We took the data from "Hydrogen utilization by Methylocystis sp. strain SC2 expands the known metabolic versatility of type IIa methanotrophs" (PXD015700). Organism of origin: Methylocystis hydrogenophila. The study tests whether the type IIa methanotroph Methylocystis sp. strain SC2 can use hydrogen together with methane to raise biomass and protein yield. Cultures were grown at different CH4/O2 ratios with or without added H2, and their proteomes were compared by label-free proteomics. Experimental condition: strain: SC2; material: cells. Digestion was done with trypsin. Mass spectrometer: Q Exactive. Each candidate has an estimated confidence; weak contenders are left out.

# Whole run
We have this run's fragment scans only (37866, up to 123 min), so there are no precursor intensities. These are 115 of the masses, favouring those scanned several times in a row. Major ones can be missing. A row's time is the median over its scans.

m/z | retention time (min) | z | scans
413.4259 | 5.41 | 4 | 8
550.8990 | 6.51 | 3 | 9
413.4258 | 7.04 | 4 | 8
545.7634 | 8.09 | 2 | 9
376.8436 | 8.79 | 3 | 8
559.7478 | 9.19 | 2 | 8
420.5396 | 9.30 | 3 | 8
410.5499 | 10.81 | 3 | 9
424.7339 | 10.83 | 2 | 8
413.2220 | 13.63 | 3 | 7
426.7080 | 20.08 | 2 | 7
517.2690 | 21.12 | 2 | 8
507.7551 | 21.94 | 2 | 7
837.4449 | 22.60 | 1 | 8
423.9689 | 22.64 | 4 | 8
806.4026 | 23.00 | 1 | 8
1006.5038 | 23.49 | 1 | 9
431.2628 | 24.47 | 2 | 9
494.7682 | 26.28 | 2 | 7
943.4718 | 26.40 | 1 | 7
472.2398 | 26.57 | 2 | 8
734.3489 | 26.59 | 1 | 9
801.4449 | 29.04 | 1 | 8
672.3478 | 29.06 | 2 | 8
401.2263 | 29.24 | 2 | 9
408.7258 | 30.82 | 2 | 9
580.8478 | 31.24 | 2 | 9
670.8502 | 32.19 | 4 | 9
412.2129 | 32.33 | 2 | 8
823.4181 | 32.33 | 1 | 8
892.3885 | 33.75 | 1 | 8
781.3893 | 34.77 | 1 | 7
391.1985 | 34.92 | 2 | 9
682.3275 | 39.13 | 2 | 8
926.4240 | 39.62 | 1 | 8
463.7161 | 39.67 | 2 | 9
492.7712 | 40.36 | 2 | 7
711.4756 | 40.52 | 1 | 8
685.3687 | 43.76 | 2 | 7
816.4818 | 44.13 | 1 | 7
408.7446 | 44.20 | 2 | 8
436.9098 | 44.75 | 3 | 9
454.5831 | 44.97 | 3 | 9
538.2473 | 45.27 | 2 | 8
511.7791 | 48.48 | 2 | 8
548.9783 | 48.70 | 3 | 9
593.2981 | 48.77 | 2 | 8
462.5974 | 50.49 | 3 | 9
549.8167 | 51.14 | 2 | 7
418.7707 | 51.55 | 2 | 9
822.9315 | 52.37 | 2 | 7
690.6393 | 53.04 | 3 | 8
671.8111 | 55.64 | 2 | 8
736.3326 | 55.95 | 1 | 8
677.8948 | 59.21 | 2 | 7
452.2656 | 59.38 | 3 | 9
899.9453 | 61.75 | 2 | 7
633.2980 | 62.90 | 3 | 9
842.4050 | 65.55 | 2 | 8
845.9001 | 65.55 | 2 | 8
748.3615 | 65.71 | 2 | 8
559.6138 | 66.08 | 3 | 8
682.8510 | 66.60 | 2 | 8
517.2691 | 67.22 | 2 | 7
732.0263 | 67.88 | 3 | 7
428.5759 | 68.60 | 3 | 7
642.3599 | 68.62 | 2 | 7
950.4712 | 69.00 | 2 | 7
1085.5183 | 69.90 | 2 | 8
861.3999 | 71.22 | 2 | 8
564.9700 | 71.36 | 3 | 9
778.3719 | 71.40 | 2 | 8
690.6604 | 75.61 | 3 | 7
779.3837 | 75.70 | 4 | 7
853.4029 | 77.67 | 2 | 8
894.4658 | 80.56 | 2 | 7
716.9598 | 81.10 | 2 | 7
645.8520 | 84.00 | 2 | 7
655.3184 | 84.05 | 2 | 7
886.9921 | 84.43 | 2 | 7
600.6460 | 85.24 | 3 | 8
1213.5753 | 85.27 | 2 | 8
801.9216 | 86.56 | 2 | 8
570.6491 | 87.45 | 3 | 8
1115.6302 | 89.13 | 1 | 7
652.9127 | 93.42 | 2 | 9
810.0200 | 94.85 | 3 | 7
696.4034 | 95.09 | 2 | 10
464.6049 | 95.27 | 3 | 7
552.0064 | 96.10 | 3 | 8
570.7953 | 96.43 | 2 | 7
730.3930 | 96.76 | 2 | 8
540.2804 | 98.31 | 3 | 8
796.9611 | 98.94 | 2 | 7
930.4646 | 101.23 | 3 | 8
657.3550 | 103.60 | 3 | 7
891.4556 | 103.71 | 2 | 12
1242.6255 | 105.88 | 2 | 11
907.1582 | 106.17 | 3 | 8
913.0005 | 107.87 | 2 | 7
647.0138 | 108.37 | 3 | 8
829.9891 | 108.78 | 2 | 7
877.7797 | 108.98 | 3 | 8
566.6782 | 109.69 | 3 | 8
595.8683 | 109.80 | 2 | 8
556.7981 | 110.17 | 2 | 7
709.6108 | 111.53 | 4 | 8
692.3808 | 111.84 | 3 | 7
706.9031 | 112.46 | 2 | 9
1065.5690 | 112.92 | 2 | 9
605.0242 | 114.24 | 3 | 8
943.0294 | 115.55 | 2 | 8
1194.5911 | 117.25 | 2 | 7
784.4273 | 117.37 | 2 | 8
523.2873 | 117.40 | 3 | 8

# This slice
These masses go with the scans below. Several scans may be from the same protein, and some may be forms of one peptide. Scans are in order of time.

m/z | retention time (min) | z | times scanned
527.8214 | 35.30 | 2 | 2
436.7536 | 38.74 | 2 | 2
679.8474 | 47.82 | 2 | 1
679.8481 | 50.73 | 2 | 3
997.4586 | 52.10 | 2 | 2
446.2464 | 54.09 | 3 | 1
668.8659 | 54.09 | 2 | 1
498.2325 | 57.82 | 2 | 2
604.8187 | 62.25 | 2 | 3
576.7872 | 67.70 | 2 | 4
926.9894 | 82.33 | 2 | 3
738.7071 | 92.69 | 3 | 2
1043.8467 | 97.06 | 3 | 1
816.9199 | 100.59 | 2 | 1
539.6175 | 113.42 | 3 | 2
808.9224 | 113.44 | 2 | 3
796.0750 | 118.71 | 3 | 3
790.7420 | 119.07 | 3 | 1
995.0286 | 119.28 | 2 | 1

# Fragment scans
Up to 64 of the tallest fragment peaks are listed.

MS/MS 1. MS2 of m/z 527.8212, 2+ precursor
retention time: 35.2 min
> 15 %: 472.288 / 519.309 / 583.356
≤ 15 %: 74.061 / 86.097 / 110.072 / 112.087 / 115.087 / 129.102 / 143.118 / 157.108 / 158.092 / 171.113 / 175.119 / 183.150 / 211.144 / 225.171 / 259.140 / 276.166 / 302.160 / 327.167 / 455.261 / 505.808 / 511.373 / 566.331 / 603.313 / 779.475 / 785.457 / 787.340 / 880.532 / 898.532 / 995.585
Candidate: RVVVD[Methyl]PVTR, 85%
From: Uptake hydrogenase large subunit (EHO51_17480, A0A3G8MAN2, Methylocystis rosea)
Ions assigned:
- 74.061: Imm-T
- 112.087: Imm-R-NH3
- 157.108: y(1)-H2O
- 158.092: y(1)-NH3
- 175.119: y(1)
- 259.140: y(2)-NH3
- 276.166: y(2)
- 455.261: y(4)-NH3
- 472.288: y(4)
- 519.309: parent-NH3++
- 566.331: b(5)-NH3
- 583.356: b(5)
- 779.475: b(7)
- 880.532: b(8)
- 898.532: y(8)

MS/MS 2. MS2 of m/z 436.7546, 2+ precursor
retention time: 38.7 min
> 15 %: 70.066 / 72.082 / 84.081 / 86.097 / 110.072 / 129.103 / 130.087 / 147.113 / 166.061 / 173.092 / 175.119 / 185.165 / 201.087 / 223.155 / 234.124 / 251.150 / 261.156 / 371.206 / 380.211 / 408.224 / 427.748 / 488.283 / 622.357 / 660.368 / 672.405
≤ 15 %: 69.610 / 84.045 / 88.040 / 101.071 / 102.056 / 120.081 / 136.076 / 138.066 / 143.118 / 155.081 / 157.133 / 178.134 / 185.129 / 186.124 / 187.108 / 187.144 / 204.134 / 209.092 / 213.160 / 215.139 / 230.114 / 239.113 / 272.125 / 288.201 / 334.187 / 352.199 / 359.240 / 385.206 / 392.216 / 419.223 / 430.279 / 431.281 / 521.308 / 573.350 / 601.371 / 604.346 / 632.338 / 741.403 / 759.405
Candidate: IHTIFGGK, 99%
From: Uptake hydrogenase large subunit (EHO51_17480, A0A3G8MAN2, Methylocystis rosea)
Ions assigned:
- 84.081: Imm-K-NH3
- 86.097: Imm-L/I
- 110.072: Imm-H
- 120.081: Imm-F
- 129.103: y(1)-H2O
- 130.087: y(1)-NH3
- 147.113: y(1)
- 186.124: y(2)-H2O
- 187.108: y(2)-NH3
- 187.144: int. TI-CO
- 204.134: y(2)
- 215.139: int. TI
- 223.155: a(2)
- 239.113: int. HT
- 251.150: b(2)
- 261.156: y(3)
- 334.187: b(3)-H2O
- 352.199: b(3)
- 371.206: y(7)-H2O++
- 380.211: y(7)++
- 408.224: y(4)
- 427.748: parent-H2O++
- 521.308: y(5)
- 604.346: y(6)-H2O
- 622.357: y(6)
- 741.403: y(7)-H2O
Likely also present: AEALEAIR, 2+, precursor 436.75. Ions: y(1) 175.119, b(2) 201.087, b(3) 272.125, y(2) 288.201, y(3) 359.240, b(4) 385.206, y(4) 488.283, y(5) 601.371, y(6) 672.405

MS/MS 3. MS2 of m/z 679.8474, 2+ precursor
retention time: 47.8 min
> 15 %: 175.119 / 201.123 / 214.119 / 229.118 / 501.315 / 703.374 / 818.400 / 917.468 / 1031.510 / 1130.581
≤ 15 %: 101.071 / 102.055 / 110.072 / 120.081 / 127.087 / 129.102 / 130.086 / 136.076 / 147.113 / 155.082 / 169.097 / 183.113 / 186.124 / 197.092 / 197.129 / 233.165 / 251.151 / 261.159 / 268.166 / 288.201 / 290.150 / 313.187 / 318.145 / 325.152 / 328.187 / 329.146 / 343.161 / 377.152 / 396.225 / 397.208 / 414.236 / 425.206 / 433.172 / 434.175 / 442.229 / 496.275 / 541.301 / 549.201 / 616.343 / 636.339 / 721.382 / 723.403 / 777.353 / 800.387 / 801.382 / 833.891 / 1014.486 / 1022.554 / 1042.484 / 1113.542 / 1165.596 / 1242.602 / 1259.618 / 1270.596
Candidate: VEVNVDSDNVIR, 99%
From: Uptake hydrogenase large subunit (EHO51_17480, A0A3G8MAN2, Methylocystis rosea)
Ions assigned:
- 102.055: Imm-E
- 175.119: y(1)
- 186.124: int. VN-CO
- 201.123: a(2)
- 214.119: int. VN
- 229.118: b(2)
- 288.201: y(2)
- 313.187: int. VNV
- 325.152: int. EVN-H2O
- 328.187: b(3)
- 329.146: int. NVD
- 343.161: int. EVN
- 414.236: a(4)
- 425.206: b(4)-NH3
- 442.229: b(4)
- 501.315: y(4)
- 541.301: b(5)
- 616.343: y(5)
- 703.374: y(6)
- 800.387: y(7)-H2O
- 801.382: y(7)-NH3
- 818.400: y(7)
- 917.468: y(8)
- 1014.486: y(9)-NH3
- 1031.510: y(9)
- 1130.581: y(10)
- 1242.602: y(11)-NH3
- 1259.618: y(11)

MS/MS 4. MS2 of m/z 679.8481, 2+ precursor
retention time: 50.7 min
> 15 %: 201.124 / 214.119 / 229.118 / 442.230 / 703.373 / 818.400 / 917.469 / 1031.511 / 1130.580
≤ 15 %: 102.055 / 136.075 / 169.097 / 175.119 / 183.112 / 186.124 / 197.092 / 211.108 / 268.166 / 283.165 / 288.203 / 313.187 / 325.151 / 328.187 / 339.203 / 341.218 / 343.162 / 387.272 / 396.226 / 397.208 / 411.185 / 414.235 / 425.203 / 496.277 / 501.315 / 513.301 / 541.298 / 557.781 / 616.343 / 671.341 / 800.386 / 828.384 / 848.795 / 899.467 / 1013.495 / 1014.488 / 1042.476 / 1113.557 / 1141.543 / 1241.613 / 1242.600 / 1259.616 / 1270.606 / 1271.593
Same precursor as scan 3, but 3 min later. The peaks in common include that scan's y(4), y(5), y(6), y(7), y(8), y(9), y(10) and y(11).
Candidate: VEVNVDSDNVIR, 99%
From: Uptake hydrogenase large subunit (EHO51_17480, A0A3G8MAN2, Methylocystis rosea)
Ions assigned:
- 102.055: Imm-E
- 175.119: y(1)
- 186.124: int. VN-CO
- 201.124: a(2)
- 211.108: b(2)-H2O
- 214.119: int. VN
- 229.118: b(2)
- 288.203: y(2)
- 313.187: int. VNV
- 325.151: int. EVN-H2O
- 328.187: b(3)
- 343.162: int. EVN
- 387.272: y(3)
- 414.235: a(4)
- 425.203: b(4)-NH3
- 442.230: b(4)
- 501.315: y(4)
- 513.301: a(5)
- 541.298: b(5)
- 616.343: y(5)
- 671.341: parent-NH3++
- 703.373: y(6)
- 800.386: y(7)-H2O
- 818.400: y(7)
- 899.467: y(8)-H2O
- 917.469: y(8)
- 1013.495: y(9)-H2O
- 1014.488: y(9)-NH3
- 1031.511: y(9)
- 1113.557: y(10)-NH3
- 1130.580: y(10)
- 1241.613: y(11)-H2O
- 1242.600: y(11)-NH3
- 1259.616: y(11)

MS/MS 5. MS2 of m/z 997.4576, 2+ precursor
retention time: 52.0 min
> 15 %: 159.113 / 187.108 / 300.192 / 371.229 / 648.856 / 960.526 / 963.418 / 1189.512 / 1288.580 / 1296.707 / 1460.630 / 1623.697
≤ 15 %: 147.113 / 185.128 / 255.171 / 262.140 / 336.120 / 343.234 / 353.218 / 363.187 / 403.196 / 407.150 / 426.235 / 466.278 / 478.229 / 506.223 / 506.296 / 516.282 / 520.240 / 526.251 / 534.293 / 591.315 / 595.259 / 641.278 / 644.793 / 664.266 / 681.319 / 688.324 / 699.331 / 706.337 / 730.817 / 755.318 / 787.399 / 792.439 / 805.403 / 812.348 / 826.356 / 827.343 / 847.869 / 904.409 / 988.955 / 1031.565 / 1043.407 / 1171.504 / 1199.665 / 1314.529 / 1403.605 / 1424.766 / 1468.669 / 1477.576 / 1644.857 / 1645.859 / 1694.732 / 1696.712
Candidate: SVLAYGDVPEHANDYTDK, 99%
From: Uptake hydrogenase large subunit (EHO51_17480, A0A3G8MAN2, Methylocystis rosea)
Ions assigned:
- 147.113: y(1)
- 159.113: a(2)
- 185.128: int. LA
- 187.108: b(2)
- 262.140: y(2)
- 300.192: b(3)
- 336.120: int. YGD
- 343.234: a(4)
- 353.218: b(4)-H2O
- 363.187: y(3)
- 371.229: b(4)
- 506.296: a(5)
- 516.282: b(5)-H2O
- 526.251: y(4)
- 534.293: b(5)
- 591.315: b(6)
- 595.259: y(10)++
- 641.278: y(5)
- 644.793: y(11)++
- 664.266: int. PEHAND
- 688.324: b(7)-H2O
- 706.337: b(7)
- 730.817: y(13)++
- 755.318: y(6)
- 787.399: b(8)-H2O
- 805.403: b(8)
- 812.348: y(14)++
- 826.356: y(7)
- 847.869: y(15)++
- 904.409: y(16)++
- 963.418: y(8)
- 988.955: parent-NH3++
- 1171.504: y(10)-H2O
- 1189.512: y(10)
- 1288.580: y(11)
- 1403.605: y(12)
- 1460.630: y(13)
- 1468.669: b(14)
- 1623.697: y(14)
- 1694.732: y(15)

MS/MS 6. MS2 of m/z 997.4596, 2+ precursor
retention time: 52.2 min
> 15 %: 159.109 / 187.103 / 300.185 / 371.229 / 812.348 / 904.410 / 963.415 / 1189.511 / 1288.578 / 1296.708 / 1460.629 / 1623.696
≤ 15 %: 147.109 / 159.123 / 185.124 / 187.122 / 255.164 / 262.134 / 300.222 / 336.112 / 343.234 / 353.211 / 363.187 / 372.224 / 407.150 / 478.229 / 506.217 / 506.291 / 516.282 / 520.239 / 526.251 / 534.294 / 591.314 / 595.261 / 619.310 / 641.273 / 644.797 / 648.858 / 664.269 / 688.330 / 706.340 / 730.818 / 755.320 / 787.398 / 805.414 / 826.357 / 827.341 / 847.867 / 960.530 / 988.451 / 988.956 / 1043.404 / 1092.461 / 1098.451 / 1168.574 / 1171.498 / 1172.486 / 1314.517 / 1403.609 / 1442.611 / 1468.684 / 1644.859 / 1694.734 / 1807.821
Same precursor as scan 5 and at about the same time. The peaks in common include that scan's y(12), y(13), y(13)++, y(14), y(14)++, y(15), y(15)++ and y(16)++.
Candidate: SVLAYGDVPEHANDYTDK, 99%
From: Uptake hydrogenase large subunit (EHO51_17480, A0A3G8MAN2, Methylocystis rosea)
Ions assigned:
- 343.234: a(4)
- 363.187: y(3)
- 371.229: b(4)
- 516.282: b(5)-H2O
- 526.251: y(4)
- 534.294: b(5)
- 591.314: b(6)
- 595.261: y(10)++
- 641.273: y(5)
- 644.797: y(11)++
- 664.269: int. PEHAND
- 688.330: b(7)-H2O
- 706.340: b(7)
- 730.818: y(13)++
- 755.320: y(6)
- 787.398: b(8)-H2O
- 805.414: b(8)
- 812.348: y(14)++
- 826.357: y(7)
- 847.867: y(15)++
- 904.410: y(16)++
- 963.415: y(8)
- 988.451: parent-H2O++
- 988.956: parent-NH3++
- 1092.461: y(9)
- 1168.574: b(11)
- 1171.498: y(10)-H2O
- 1172.486: y(10)-NH3
- 1189.511: y(10)
- 1288.578: y(11)
- 1403.609: y(12)
- 1442.611: y(13)-H2O
- 1460.629: y(13)
- 1468.684: b(14)
- 1623.696: y(14)
- 1694.734: y(15)
- 1807.821: y(16)

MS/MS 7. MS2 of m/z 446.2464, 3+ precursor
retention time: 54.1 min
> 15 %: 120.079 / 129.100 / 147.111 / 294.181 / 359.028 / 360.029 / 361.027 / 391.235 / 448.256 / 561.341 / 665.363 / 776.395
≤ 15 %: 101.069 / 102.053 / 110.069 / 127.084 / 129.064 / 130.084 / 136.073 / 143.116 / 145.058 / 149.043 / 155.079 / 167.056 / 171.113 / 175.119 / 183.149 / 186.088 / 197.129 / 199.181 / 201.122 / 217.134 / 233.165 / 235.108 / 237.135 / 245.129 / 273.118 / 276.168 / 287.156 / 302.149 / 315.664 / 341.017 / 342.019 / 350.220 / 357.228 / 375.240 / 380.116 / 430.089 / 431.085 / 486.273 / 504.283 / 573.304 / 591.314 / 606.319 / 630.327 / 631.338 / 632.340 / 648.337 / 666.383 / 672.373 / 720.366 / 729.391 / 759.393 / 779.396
Candidate: KFVESGQLGPFK, 99%
From: Uptake hydrogenase large subunit (EHO51_17480, A0A3G8MAN2, Methylocystis rosea)
Ions assigned:
- 120.079: Imm-F
- 130.084: y(1)-NH3
- 147.111: y(1)
- 273.118: int. SGQ
- 276.168: b(2)
- 287.156: b(5)-H2O++
- 294.181: y(2)
- 302.149: int. GPF
- 315.664: b(6)-H2O++
- 357.228: b(3)-H2O
- 375.240: b(3)
- 391.235: y(3)
- 448.256: y(4)
- 486.273: b(4)-H2O
- 504.283: b(4)
- 561.341: y(5)
- 573.304: b(5)-H2O
- 591.314: b(5)
- 630.327: b(6)-H2O
- 648.337: b(6)
- 672.373: y(6)-NH3
- 729.391: y(7)-NH3
- 776.395: b(7)

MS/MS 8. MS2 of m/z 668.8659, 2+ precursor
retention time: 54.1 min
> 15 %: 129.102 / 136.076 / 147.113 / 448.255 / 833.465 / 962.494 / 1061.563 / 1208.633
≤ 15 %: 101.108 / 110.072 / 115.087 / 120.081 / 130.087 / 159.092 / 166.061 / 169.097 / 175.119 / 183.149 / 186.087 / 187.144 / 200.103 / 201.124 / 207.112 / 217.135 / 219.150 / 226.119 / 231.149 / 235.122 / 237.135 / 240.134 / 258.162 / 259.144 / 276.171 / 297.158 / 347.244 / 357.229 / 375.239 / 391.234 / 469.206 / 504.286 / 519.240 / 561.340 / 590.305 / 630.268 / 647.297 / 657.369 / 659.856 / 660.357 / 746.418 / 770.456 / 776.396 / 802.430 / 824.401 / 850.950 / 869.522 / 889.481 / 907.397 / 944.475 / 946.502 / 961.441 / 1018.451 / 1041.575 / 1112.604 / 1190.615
The same neutral mass as scan 7, at another charge and at about the same time. Recurring here: that scan's b(2), b(3), b(4), b(7), y(1), y(3), y(4) and y(5).
Candidate: KFVESGQLGPFK, 99%
From: Uptake hydrogenase large subunit (EHO51_17480, A0A3G8MAN2, Methylocystis rosea)
Ions assigned:
- 101.108: a(1)
- 120.081: Imm-F
- 129.102: y(1)-H2O
- 130.087: y(1)-NH3
- 147.113: y(1)
- 186.087: int. GQ
- 258.162: b(2)-H2O
- 259.144: b(2)-NH3
- 276.171: b(2)
- 347.244: a(3)
- 357.229: b(3)-H2O
- 375.239: b(3)
- 391.234: y(3)
- 448.255: y(4)
- 504.286: b(4)
- 561.340: y(5)
- 659.856: parent-H2O++
- 660.357: parent-NH3++
- 746.418: y(7)
- 776.396: b(7)
- 889.481: b(8)
- 944.475: y(9)-H2O
- 946.502: b(9)
- 962.494: y(9)
- 1061.563: y(10)
- 1190.615: b(11)
- 1208.633: y(11)

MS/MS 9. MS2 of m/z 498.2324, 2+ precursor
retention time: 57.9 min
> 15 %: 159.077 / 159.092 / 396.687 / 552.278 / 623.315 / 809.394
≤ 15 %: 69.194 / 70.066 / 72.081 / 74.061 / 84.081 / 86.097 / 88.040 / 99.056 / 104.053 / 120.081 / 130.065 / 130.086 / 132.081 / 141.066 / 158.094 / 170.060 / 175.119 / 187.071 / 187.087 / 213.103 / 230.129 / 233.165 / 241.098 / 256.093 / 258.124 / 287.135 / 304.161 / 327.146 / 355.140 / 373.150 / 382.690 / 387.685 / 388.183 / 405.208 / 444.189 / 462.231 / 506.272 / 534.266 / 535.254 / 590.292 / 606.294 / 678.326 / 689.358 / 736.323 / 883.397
Candidate: DAWAFTER, 99%
From: Uptake hydrogenase large subunit (EHO51_17480, A0A3G8MAN2, Methylocystis rosea)
Ions assigned:
- 74.061: Imm-T
- 88.040: a(1)
- 120.081: Imm-F
- 158.094: y(1)-NH3
- 159.077: a(2)
- 159.092: Imm-W
- 175.119: y(1)
- 187.071: b(2)
- 230.129: int. AW-CO
- 258.124: int. AW
- 287.135: y(2)-NH3
- 304.161: y(2)
- 355.140: b(3)-H2O
- 373.150: b(3)
- 388.183: y(3)-NH3
- 396.687: y(6)-NH3++
- 405.208: y(3)
- 444.189: b(4)
- 534.266: y(4)-H2O
- 535.254: y(4)-NH3
- 552.278: y(4)
- 606.294: y(5)-NH3
- 623.315: y(5)
- 809.394: y(6)

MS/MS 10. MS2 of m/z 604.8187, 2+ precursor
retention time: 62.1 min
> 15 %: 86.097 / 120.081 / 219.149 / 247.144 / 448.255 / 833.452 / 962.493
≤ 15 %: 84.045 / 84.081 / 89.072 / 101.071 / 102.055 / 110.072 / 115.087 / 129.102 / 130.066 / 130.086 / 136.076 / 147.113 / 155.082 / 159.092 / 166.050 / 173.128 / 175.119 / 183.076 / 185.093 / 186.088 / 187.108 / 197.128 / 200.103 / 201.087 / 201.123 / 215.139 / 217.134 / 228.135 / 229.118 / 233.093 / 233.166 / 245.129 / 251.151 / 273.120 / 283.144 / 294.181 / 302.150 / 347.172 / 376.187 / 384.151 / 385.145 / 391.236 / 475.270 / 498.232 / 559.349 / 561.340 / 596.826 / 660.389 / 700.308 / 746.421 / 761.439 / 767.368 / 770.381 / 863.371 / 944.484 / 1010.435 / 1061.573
Against scan 8, this peptide measures about 128.09 Da lighter. Shared peaks include that scan's y(1), y(3), y(4), y(5), y(7), y(9) and y(10). Shifted by that mass: that scan's b(3) to 247.144 (b(2) here), b(4) to 376.187 (b(3) here).
Candidate: FVESGQLGPFK, 99%
From: Uptake hydrogenase large subunit (EHO51_17480, A0A3G8MAN2, Methylocystis rosea)
Ions assigned:
- 84.045: Imm-E-H2O
- 84.081: Imm-K-NH3
- 86.097: Imm-L/I
- 101.071: Imm-Q
- 102.055: Imm-E
- 120.081: Imm-F
- 129.102: y(1)-H2O
- 130.086: y(1)-NH3
- 147.113: y(1)
- 155.082: int. GP
- 186.088: int. GQ
- 201.123: int. VE-CO
- 217.134: int. PF-CO
- 219.149: a(2)
- 229.118: int. VE
- 245.129: int. PF
- 247.144: b(2)
- 273.120: int. SGQ
- 294.181: y(2)
- 302.150: int. GPF
- 376.187: b(3)
- 391.236: y(3)
- 448.255: y(4)
- 561.340: y(5)
- 746.421: y(7)
- 833.452: y(8)
- 944.484: y(9)-H2O
- 962.493: y(9)
- 1061.573: y(10)

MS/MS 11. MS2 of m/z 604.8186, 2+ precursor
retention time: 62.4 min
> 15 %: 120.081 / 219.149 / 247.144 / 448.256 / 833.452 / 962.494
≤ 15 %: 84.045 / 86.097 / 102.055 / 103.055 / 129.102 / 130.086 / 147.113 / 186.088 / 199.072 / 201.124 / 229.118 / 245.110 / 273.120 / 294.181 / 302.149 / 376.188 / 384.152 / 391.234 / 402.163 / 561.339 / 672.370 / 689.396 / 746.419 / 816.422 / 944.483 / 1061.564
Same precursor as scan 10 and at about the same time. Shared peaks include scan 10's y(2), y(3), y(4), y(5), y(7), y(8), y(9) and y(10).
Candidate: FVESGQLGPFK, 99%
From: Uptake hydrogenase large subunit (EHO51_17480, A0A3G8MAN2, Methylocystis rosea)
Ions assigned:
- 84.045: Imm-E-H2O
- 86.097: Imm-L/I
- 102.055: Imm-E
- 120.081: Imm-F
- 129.102: y(1)-H2O
- 130.086: y(1)-NH3
- 147.113: y(1)
- 186.088: int. GQ
- 201.124: int. VE-CO
- 219.149: a(2)
- 229.118: int. VE
- 247.144: b(2)
- 273.120: int. SGQ
- 294.181: y(2)
- 302.149: int. GPF
- 376.188: b(3)
- 391.234: y(3)
- 402.163: int. ESGQ
- 448.256: y(4)
- 561.339: y(5)
- 672.370: y(6)-NH3
- 689.396: y(6)
- 746.419: y(7)
- 816.422: y(8)-NH3
- 833.452: y(8)
- 944.483: y(9)-H2O
- 962.494: y(9)
- 1061.564: y(10)

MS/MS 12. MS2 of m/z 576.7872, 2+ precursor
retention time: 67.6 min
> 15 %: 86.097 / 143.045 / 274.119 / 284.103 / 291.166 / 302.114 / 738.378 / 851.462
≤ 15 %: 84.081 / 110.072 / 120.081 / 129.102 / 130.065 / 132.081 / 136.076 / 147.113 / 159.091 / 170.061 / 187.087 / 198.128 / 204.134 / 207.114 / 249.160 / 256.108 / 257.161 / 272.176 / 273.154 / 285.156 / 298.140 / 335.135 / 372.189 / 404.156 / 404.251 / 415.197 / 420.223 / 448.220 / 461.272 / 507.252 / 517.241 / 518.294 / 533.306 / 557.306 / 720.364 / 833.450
Candidate: DWLYGGGLSGK, 99%
From: Uptake hydrogenase large subunit (EHO51_17480, A0A3G8MAN2, Methylocystis rosea)
Ions assigned:
- 84.081: Imm-K-NH3
- 86.097: Imm-L/I
- 129.102: y(1)-H2O
- 136.076: Imm-Y
- 147.113: y(1)
- 159.091: Imm-W
- 204.134: y(2)
- 273.154: y(3)-H2O
- 274.119: a(2)
- 284.103: b(2)-H2O
- 285.156: int. GGGL
- 291.166: y(3)
- 302.114: b(2)
- 335.135: int. YGGG
- 404.251: y(4)
- 415.197: b(3)
- 461.272: y(5)
- 518.294: y(6)
- 557.306: y(7)-H2O
- 720.364: y(8)-H2O
- 738.378: y(8)
- 833.450: y(9)-H2O
- 851.462: y(9)

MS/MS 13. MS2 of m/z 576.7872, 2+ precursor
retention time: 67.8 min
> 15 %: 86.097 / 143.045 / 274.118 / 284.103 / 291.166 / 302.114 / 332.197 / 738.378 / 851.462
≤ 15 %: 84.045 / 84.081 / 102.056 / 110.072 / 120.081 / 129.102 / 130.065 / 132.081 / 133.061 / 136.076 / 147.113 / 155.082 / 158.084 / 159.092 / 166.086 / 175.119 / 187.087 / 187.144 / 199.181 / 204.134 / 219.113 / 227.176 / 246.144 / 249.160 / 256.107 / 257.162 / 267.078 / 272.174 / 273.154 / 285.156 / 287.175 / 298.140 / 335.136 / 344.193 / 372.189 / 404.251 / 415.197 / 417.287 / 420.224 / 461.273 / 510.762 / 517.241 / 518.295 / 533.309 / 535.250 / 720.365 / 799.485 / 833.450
Same precursor as scan 12 and at about the same time. Shared peaks include scan 12's y(1), y(2), y(3), y(4), y(5), y(6), y(8) and y(9).
Candidate: DWLYGGGLSGK, 99%
From: Uptake hydrogenase large subunit (EHO51_17480, A0A3G8MAN2, Methylocystis rosea)
Ions assigned:
- 84.081: Imm-K-NH3
- 86.097: Imm-L/I
- 129.102: y(1)-H2O
- 136.076: Imm-Y
- 147.113: y(1)
- 159.092: Imm-W
- 204.134: y(2)
- 273.154: y(3)-H2O
- 274.118: a(2)
- 284.103: b(2)-H2O
- 285.156: int. GGGL
- 291.166: y(3)
- 302.114: b(2)
- 335.136: int. YGGG
- 404.251: y(4)
- 415.197: b(3)
- 461.273: y(5)
- 510.762: y(10)-NH3++
- 518.295: y(6)
- 720.365: y(8)-H2O
- 738.378: y(8)
- 833.450: y(9)-H2O
- 851.462: y(9)

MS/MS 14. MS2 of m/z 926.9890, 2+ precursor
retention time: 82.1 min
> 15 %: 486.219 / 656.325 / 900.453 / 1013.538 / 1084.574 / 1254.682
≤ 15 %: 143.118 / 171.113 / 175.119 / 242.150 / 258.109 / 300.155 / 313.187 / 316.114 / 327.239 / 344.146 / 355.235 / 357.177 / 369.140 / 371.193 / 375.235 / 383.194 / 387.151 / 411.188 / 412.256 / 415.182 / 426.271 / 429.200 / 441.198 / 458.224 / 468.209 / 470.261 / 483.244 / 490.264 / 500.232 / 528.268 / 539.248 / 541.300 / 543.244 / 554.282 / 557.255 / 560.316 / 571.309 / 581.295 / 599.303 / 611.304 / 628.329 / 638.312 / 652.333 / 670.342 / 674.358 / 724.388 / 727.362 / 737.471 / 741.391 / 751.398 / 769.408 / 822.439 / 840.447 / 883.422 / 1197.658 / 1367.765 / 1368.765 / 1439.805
Candidate: AVEDALGIAIPENANSIR, 99%
From: Uptake hydrogenase large subunit (EHO51_17480, A0A3G8MAN2, Methylocystis rosea)
Ions assigned:
- 143.118: a(2)
- 171.113: b(2)
- 175.119: y(1)
- 242.150: int. ALG
- 300.155: b(3)
- 316.114: int. EDA
- 344.146: int. VED
- 355.235: int. ALGI
- 357.177: int. DALG
- 375.235: y(3)
- 415.182: b(4)
- 429.200: int. EDAL
- 458.224: a(5)
- 468.209: b(5)-H2O
- 486.219: b(5)
- 560.316: y(5)
- 571.309: a(6)
- 581.295: b(6)-H2O
- 599.303: b(6)
- 628.329: a(7)
- 638.312: b(7)-H2O
- 656.325: b(7)
- 674.358: y(6)
- 751.398: b(8)-H2O
- 769.408: b(8)
- 822.439: b(9)-H2O
- 840.447: b(9)
- 883.422: y(8)-NH3
- 900.453: y(8)
- 1013.538: y(9)
- 1084.574: y(10)
- 1197.658: y(11)
- 1254.682: y(12)
- 1367.765: y(13)
- 1368.765: y(13) iso1

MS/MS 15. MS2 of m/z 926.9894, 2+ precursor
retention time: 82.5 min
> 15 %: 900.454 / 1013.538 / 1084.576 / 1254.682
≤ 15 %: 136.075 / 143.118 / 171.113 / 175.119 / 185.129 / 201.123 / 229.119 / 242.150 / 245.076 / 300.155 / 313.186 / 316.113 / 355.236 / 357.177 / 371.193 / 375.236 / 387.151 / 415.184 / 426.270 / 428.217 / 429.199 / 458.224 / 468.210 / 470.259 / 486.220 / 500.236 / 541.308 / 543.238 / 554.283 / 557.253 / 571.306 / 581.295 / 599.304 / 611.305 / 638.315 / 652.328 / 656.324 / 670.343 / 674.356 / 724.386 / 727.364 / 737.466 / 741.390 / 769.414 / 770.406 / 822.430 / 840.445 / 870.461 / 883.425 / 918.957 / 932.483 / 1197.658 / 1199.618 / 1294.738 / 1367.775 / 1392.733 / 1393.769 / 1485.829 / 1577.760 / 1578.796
The same precursor as scan 14 and at about the same time. Shared peaks include that scan's y(3), y(6), y(8), y(9), y(10), y(11), y(12) and y(13).
Candidate: AVEDALGIAIPENANSIR, 99%
From: Uptake hydrogenase large subunit (EHO51_17480, A0A3G8MAN2, Methylocystis rosea)
Ions assigned:
- 143.118: a(2)
- 171.113: b(2)
- 175.119: y(1)
- 185.129: int. AL
- 201.123: int. SI
- 229.119: int. VE
- 242.150: int. ALG
- 245.076: int. ED
- 300.155: b(3)
- 316.113: int. EDA
- 355.236: int. ALGI
- 357.177: int. DALG
- 375.236: y(3)
- 415.184: b(4)
- 429.199: int. EDAL
- 458.224: a(5)
- 468.210: b(5)-H2O
- 486.220: b(5)
- 571.306: a(6)
- 581.295: b(6)-H2O
- 599.304: b(6)
- 638.315: b(7)-H2O
- 656.324: b(7)
- 674.356: y(6)
- 769.414: b(8)
- 822.430: b(9)-H2O
- 840.445: b(9)
- 883.425: y(8)-NH3
- 900.454: y(8)
- 1013.538: y(9)
- 1084.576: y(10)
- 1197.658: y(11)
- 1254.682: y(12)
- 1367.775: y(13)

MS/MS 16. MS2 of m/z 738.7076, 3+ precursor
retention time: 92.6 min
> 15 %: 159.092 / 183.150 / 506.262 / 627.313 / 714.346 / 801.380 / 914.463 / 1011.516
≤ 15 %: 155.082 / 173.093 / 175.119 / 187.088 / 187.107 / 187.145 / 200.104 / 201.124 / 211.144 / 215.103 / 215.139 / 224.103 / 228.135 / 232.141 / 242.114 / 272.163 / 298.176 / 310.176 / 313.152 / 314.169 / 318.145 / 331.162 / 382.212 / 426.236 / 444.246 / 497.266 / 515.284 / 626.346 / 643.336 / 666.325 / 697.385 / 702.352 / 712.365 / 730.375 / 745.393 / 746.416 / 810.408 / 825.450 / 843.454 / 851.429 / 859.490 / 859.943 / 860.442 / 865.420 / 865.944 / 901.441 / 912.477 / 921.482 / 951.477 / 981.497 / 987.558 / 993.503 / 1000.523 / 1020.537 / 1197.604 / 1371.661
Candidate: ATSALAQSISSWPLSSPGYYK, 99%
From: Uptake hydrogenase large subunit (EHO51_17480, A0A3G8MAN2, Methylocystis rosea)
Ions assigned:
- 155.082: b(2)-H2O
- 159.092: Imm-W
- 173.093: b(2)
- 183.150: int. PL-CO
- 200.104: int. AQ
- 201.124: int. SI
- 211.144: int. PL
- 242.114: b(3)-H2O
- 272.163: int. SAL
- 298.176: int. PLS
- 310.176: y(2)
- 313.152: b(4)-H2O
- 318.145: int. PGY
- 331.162: b(4)
- 426.236: b(5)-H2O
- 444.246: b(5)
- 506.262: y(9)++
- 515.284: b(6)
- 627.313: y(5)
- 643.336: b(7)
- 712.365: b(8)-H2O
- 714.346: y(6)
- 730.375: b(8)
- 801.380: y(7)
- 825.450: b(9)-H2O
- 843.454: b(9)
- 912.477: b(10)-H2O
- 914.463: y(8)
- 993.503: y(9)-H2O
- 1011.516: y(9)
- 1197.604: y(10)
- 1371.661: y(12)

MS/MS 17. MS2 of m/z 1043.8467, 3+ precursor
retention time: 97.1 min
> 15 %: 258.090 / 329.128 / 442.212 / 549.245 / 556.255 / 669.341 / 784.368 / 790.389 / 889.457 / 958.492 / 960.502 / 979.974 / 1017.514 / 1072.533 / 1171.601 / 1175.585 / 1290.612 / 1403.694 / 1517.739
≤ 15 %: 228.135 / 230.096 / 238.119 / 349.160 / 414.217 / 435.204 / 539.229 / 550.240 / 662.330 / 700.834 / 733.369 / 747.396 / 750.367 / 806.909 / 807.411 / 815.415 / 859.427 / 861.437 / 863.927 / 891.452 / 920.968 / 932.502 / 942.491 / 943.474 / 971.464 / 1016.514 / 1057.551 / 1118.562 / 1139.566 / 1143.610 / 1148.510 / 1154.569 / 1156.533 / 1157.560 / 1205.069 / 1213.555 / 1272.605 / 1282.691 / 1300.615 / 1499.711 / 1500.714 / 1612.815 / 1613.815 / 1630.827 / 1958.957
Candidate: NPHPNWLVGGVPC[Carbamidomethyl]AINIDGTGAVGAINMER, 99%
From: Uptake hydrogenase large subunit (EHO51_17480, A0A3G8MAN2, Methylocystis rosea)
Ions assigned:
- 228.135: int. IN
- 230.096: int. PC[Carbamidomethyl]-CO
- 258.090: int. PC[Carbamidomethyl]
- 329.128: int. PC[Carbamidomethyl]A
- 349.160: b(3)
- 414.217: int. NWL
- 435.204: y(3)
- 442.212: int. PC[Carbamidomethyl]AI
- 549.245: y(4)
- 556.255: int. PC[Carbamidomethyl]AIN
- 662.330: y(5)
- 669.341: int. PC[Carbamidomethyl]AINI
- 733.369: y(6)
- 750.367: b(14)++
- 790.389: y(7)
- 806.909: b(15)++
- 807.411: y(16)-NH3++
- 859.427: b(7)
- 863.927: b(16)++
- 889.457: y(8)
- 942.491: y(9)-H2O
- 943.474: y(9)-NH3
- 958.492: b(8)
- 960.502: y(9)
- 971.464: y(19)-NH3++
- 979.974: y(19)++
- 1017.514: y(10)
- 1072.533: b(10)
- 1118.562: y(11)
- 1143.610: a(11)
- 1154.569: b(11)-NH3
- 1157.560: y(12)-H2O
- 1171.601: b(11)
- 1175.585: y(12)
- 1272.605: y(13)-H2O
- 1290.612: y(13)
- 1403.694: y(14)
- 1499.711: b(14)
- 1500.714: y(15)-NH3
- 1517.739: y(15)
- 1612.815: b(15)
- 1613.815: y(16)-NH3
- 1630.827: y(16)
- 1958.957: y(19)

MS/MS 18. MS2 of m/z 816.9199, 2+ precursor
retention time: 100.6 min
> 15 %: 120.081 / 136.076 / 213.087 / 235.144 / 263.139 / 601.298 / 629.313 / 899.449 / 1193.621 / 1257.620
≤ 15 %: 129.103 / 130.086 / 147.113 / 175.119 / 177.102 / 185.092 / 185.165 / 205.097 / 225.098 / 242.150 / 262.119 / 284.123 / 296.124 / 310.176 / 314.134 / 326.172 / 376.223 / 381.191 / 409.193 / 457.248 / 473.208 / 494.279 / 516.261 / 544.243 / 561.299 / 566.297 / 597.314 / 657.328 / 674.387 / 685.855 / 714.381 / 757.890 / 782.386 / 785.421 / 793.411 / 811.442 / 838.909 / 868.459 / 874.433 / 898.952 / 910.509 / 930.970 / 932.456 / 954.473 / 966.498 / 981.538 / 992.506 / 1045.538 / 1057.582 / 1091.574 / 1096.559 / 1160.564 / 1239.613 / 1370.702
Candidate: VYIPDIM[Oxidation]AIGSFYK, 99%
From: Uptake hydrogenase large subunit (EHO51_17480, A0A3G8MAN2, Methylocystis rosea)
Ions assigned:
- 120.081: Imm-F
- 129.103: y(1)-H2O
- 130.086: y(1)-NH3
- 136.076: Imm-Y
- 147.113: y(1)
- 185.092: int. PD-CO
- 213.087: int. PD
- 235.144: a(2)
- 242.150: int. AIG
- 263.139: b(2)
- 310.176: y(2)
- 326.172: int. IPD
- 376.223: b(3)
- 457.248: y(3)
- 473.208: int. PDIM[Oxidation]
- 544.243: int. PDIM[Oxidation]A
- 597.314: y(11)-CH4SO++
- 601.298: y(5)
- 629.313: y(11)++
- 657.328: int. PDIM[Oxidation]AI
- 685.855: y(12)++
- 714.381: y(6)
- 785.421: y(7)
- 868.459: y(8)-CH4SO
- 932.456: y(8)
- 981.538: y(9)-CH4SO
- 1045.538: y(9)
- 1160.564: y(10)
- 1193.621: y(11)-CH4SO
- 1239.613: y(11)-H2O
- 1257.620: y(11)
- 1370.702: y(12)
Likely also present: GFGFIQPDAGGQDVFVHISAVER, 3+, precursor 816.08. Ions: y(1) 175.119, b(2) 205.097, b(3) 262.119, y(5) 561.299, y(6) 674.387, y(7) 811.442, y(8) 910.509, y(9) 1057.582

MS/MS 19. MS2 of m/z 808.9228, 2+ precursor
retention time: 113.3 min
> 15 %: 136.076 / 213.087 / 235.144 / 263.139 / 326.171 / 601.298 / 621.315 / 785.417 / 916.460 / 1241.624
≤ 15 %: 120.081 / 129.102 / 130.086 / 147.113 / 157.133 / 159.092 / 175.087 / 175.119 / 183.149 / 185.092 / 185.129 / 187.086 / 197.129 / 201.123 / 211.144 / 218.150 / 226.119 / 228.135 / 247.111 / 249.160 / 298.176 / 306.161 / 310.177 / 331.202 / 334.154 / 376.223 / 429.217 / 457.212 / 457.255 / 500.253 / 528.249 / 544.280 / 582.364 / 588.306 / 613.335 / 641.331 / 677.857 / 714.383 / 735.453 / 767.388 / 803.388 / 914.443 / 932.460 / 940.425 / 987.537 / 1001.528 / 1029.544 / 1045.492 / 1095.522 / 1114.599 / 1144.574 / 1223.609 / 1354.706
Compared with scan 18, the neutral mass is about 15.99 Da lighter. Shared peaks include scan 18's b(2), b(3), y(1), y(2), y(5), y(6) and y(7). Shifted by that mass, divided by the ion's charge: scan 18's y(8) to 916.460, y(9) to 1029.544, y(10) to 1144.574, y(11) to 1241.624, y(11)++ to 621.315.
Candidate: VYIPDIMAIGSFYK, 99%
From: Uptake hydrogenase large subunit (EHO51_17480, A0A3G8MAN2, Methylocystis rosea)
Ions assigned:
- 120.081: Imm-F
- 129.102: y(1)-H2O
- 130.086: y(1)-NH3
- 136.076: Imm-Y
- 147.113: y(1)
- 157.133: int. AI-CO
- 183.149: int. IP-CO
- 185.092: int. PD-CO
- 185.129: int. AI
- 211.144: int. IP
- 213.087: int. PD
- 235.144: a(2)
- 263.139: b(2)
- 310.177: y(2)
- 326.171: int. IPD
- 376.223: b(3)
- 457.212: int. PDIM
- 528.249: int. PDIMA
- 544.280: y(4)
- 588.306: b(5)
- 601.298: y(5)
- 621.315: y(11)++
- 641.331: int. PDIMAI
- 677.857: y(12)++
- 714.383: y(6)
- 785.417: y(7)
- 916.460: y(8)
- 1029.544: y(9)
- 1144.574: y(10)
- 1223.609: y(11)-H2O
- 1241.624: y(11)
- 1354.706: y(12)

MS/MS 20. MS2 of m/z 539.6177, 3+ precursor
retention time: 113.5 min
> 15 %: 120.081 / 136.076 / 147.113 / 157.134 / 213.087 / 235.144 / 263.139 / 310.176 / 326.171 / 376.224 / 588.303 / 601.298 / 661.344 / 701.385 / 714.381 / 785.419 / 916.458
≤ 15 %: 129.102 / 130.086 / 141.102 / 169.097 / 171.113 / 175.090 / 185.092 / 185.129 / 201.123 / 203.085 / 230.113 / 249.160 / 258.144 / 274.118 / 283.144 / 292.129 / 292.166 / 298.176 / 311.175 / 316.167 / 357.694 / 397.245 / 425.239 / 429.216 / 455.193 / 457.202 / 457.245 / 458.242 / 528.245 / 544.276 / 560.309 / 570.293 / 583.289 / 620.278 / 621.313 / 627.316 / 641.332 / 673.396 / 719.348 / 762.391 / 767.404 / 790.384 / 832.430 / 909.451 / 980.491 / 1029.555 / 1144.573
Same neutral mass as scan 19, in a different charge state and at about the same time. Recurring here: that scan's y(2), y(4), y(5), y(6), y(7), y(8), y(10) and y(11)++.
Candidate: VYIPDIMAIGSFYK, 99%
From: Uptake hydrogenase large subunit (EHO51_17480, A0A3G8MAN2, Methylocystis rosea)
Ions assigned:
- 120.081: Imm-F
- 129.102: y(1)-H2O
- 130.086: y(1)-NH3
- 136.076: Imm-Y
- 147.113: y(1)
- 157.134: int. AI-CO
- 171.113: int. IG
- 175.090: int. MA-CO
- 185.092: int. PD-CO
- 185.129: int. AI
- 203.085: int. MA
- 213.087: int. PD
- 235.144: a(2)
- 258.144: int. IGS
- 263.139: b(2)
- 274.118: int. GSF-H2O
- 292.129: int. GSF
- 292.166: y(2)-H2O
- 310.176: y(2)
- 316.167: int. IMA
- 326.171: int. IPD
- 357.694: y(6)++
- 376.224: b(3)
- 455.193: int. GSFY
- 457.245: y(3)
- 528.245: int. PDIMA
- 544.276: y(4)
- 560.309: a(5)
- 570.293: b(5)-H2O
- 583.289: y(5)-H2O
- 588.303: b(5)
- 601.298: y(5)
- 621.313: y(11)++
- 641.332: int. PDIMAI
- 673.396: a(6)
- 701.385: b(6)
- 714.381: y(6)
- 767.404: y(7)-H2O
- 785.419: y(7)
- 832.430: b(7)
- 916.458: y(8)
- 1144.573: y(10)

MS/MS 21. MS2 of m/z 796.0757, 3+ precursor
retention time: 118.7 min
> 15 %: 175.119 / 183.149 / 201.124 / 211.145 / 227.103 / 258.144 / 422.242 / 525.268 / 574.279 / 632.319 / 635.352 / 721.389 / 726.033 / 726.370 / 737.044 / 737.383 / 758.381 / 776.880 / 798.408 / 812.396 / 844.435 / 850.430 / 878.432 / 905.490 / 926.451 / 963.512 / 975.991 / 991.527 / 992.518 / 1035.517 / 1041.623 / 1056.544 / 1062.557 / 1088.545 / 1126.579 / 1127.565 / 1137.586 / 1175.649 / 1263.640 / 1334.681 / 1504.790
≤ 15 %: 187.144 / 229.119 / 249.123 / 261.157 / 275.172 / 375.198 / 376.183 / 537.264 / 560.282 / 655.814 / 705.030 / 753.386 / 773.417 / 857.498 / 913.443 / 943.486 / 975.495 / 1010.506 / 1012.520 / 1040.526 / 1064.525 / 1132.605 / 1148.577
Candidate: LPPEANLM[Oxidation]AVAHYLEALDFQK, 99%
From: Uptake hydrogenase large subunit (EHO51_17480, A0A3G8MAN2, Methylocystis rosea)
Ions assigned:
- 183.149: a(2)
- 211.145: b(2)
- 258.144: y(2)-NH3
- 275.172: y(2)
- 422.242: y(3)
- 525.268: int. PEANL
- 537.264: y(4)
- 632.319: y(10)++
- 721.389: y(6)
- 726.033: y(19)+++
- 726.370: y(19)+++ iso1
- 758.381: y(20)+++
- 850.430: y(7)
- 963.512: y(8)
- 975.495: y(17)++
- 1035.517: b(10)-NH3
- 1056.544: b(19)++
- 1088.545: y(19)++
- 1126.579: y(9)
- 1263.640: y(10)
- 1334.681: y(11)
- 1504.790: y(13)

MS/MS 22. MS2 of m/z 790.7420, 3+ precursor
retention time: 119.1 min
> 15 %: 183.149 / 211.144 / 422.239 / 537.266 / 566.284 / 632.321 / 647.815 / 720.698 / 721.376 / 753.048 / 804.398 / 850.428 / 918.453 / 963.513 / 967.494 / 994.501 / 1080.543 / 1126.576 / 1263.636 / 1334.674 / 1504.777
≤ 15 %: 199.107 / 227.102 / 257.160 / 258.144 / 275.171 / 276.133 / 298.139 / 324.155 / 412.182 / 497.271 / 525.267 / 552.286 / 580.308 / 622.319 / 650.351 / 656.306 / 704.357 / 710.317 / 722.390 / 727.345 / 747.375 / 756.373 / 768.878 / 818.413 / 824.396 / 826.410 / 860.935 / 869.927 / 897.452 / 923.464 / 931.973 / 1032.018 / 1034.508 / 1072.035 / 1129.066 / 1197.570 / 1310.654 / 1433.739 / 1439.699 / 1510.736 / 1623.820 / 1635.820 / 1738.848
Relative to scan 21, this peptide measures about 16.00 Da lighter. Recurring here: that scan's y(4), y(7), y(8), y(9), y(10), y(10)++, y(11) and y(13). Moved by the same mass, divided by the ion's charge: that scan's y(17)++ to 967.494, y(19)++ to 1080.543, y(19)+++ to 720.698, y(20)+++ to 753.048.
Candidate: LPPEANLMAVAHYLEALDFQK, 99%
From: Uptake hydrogenase large subunit (EHO51_17480, A0A3G8MAN2, Methylocystis rosea)
Ions assigned:
- 183.149: a(2)
- 199.107: int. PE-CO
- 211.144: b(2)
- 227.102: int. PE
- 257.160: y(2)-H2O
- 258.144: y(2)-NH3
- 275.171: y(2)
- 276.133: int. FQ
- 298.139: int. PEA
- 324.155: int. PPE
- 412.182: int. PEAN
- 422.239: y(3)
- 525.267: int. PEANL
- 537.266: y(4)
- 622.319: b(6)
- 632.321: y(10)++
- 650.351: y(5)
- 656.306: int. PEANLM
- 704.357: b(13)++
- 720.698: y(19)+++
- 753.048: y(20)+++
- 818.413: y(14)++
- 850.428: y(7)
- 860.935: b(16)++
- 923.464: y(16)-NH3++
- 931.973: y(16)++
- 963.513: y(8)
- 967.494: y(17)++
- 1032.018: y(18)++
- 1072.035: y(19)-NH3++
- 1080.543: y(19)++
- 1126.576: y(9)
- 1129.066: y(20)++
- 1263.636: y(10)
- 1334.674: y(11)
- 1433.739: y(12)
- 1504.777: y(13)
- 1635.820: y(14)

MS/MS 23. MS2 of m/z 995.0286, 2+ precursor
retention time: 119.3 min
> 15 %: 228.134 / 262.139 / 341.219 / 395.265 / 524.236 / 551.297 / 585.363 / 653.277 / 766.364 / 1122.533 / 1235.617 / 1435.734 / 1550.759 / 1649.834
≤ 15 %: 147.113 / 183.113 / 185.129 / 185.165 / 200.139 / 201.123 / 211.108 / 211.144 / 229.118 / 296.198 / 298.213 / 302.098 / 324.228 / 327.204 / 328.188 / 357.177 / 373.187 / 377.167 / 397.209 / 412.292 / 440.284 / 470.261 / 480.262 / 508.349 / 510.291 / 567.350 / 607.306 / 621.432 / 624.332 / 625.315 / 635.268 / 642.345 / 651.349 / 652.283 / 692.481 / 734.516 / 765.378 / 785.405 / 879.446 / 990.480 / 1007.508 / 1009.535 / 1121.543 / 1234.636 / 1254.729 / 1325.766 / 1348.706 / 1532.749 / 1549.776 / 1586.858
Candidate: LNLVDSIIDQLIEFNDK, 99%
From: Uptake hydrogenase large subunit (EHO51_17480, A0A3G8MAN2, Methylocystis rosea)
Ions assigned:
- 147.113: y(1)
- 200.139: a(2)
- 211.108: b(2)-NH3
- 228.134: b(2)
- 262.139: y(2)
- 327.204: int. NLV
- 328.188: int. LVD
- 341.219: b(3)
- 357.177: int. IDQ
- 412.292: a(4)
- 440.284: b(4)
- 470.261: int. IIDQ
- 624.332: b(6)-H2O
- 625.315: b(6)-NH3
- 635.268: y(5)-NH3
- 642.345: b(6)
- 765.378: y(6)
- 1121.543: y(9)
- 1234.636: y(10)
- 1532.749: y(13)-NH3
- 1549.776: y(13)

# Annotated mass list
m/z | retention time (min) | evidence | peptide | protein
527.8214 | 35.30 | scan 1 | RVVVD[Methyl]PVTR | Uptake hydrogenase large subunit (A0A3G8MAN2)
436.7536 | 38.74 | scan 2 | IHTIFGGK | Uptake hydrogenase large subunit (A0A3G8MAN2)
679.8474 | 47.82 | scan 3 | VEVNVDSDNVIR | Uptake hydrogenase large subunit (A0A3G8MAN2)
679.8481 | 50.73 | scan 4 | VEVNVDSDNVIR | Uptake hydrogenase large subunit (A0A3G8MAN2)
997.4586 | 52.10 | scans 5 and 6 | SVLAYGDVPEHANDYTDK | Uptake hydrogenase large subunit (A0A3G8MAN2)
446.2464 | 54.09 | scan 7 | KFVESGQLGPFK | Uptake hydrogenase large subunit (A0A3G8MAN2)
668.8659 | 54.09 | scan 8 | KFVESGQLGPFK | Uptake hydrogenase large subunit (A0A3G8MAN2)
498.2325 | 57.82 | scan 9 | DAWAFTER | Uptake hydrogenase large subunit (A0A3G8MAN2)
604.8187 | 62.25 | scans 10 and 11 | FVESGQLGPFK | Uptake hydrogenase large subunit (A0A3G8MAN2)
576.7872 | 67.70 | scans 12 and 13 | DWLYGGGLSGK | Uptake hydrogenase large subunit (A0A3G8MAN2)
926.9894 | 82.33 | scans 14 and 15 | AVEDALGIAIPENANSIR | Uptake hydrogenase large subunit (A0A3G8MAN2)
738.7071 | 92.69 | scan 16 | ATSALAQSISSWPLSSPGYYK | Uptake hydrogenase large subunit (A0A3G8MAN2)
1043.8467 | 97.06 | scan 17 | NPHPNWLVGGVPC[Carbamidomethyl]AINIDGTGAVGAINMER | Uptake hydrogenase large subunit (A0A3G8MAN2)
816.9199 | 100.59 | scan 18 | VYIPDIM[Oxidation]AIGSFYK | Uptake hydrogenase large subunit (A0A3G8MAN2)
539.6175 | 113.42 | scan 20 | VYIPDIMAIGSFYK | Uptake hydrogenase large subunit (A0A3G8MAN2)
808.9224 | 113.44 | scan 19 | VYIPDIMAIGSFYK | Uptake hydrogenase large subunit (A0A3G8MAN2)
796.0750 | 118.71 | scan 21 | LPPEANLM[Oxidation]AVAHYLEALDFQK | Uptake hydrogenase large subunit (A0A3G8MAN2)
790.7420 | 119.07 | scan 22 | LPPEANLMAVAHYLEALDFQK | Uptake hydrogenase large subunit (A0A3G8MAN2)
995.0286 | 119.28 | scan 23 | LNLVDSIIDQLIEFNDK | Uptake hydrogenase large subunit (A0A3G8MAN2)

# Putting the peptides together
- Scans 1, 2, 3, 4, 5, 6, 7, 8, 9, 10, 11, 12, 13, 14, 15, 16, 17, 18, 19, 20, 21, 22 and 23: 14 peptides of Uptake hydrogenase large subunit (EHO51_17480, A0A3G8MAN2, Methylocystis rosea). These scans cover residues 44-52, 59-70, 93-100, 116-133, 170-190, 198-209, 220-240 and 245-342 of its 623 residues.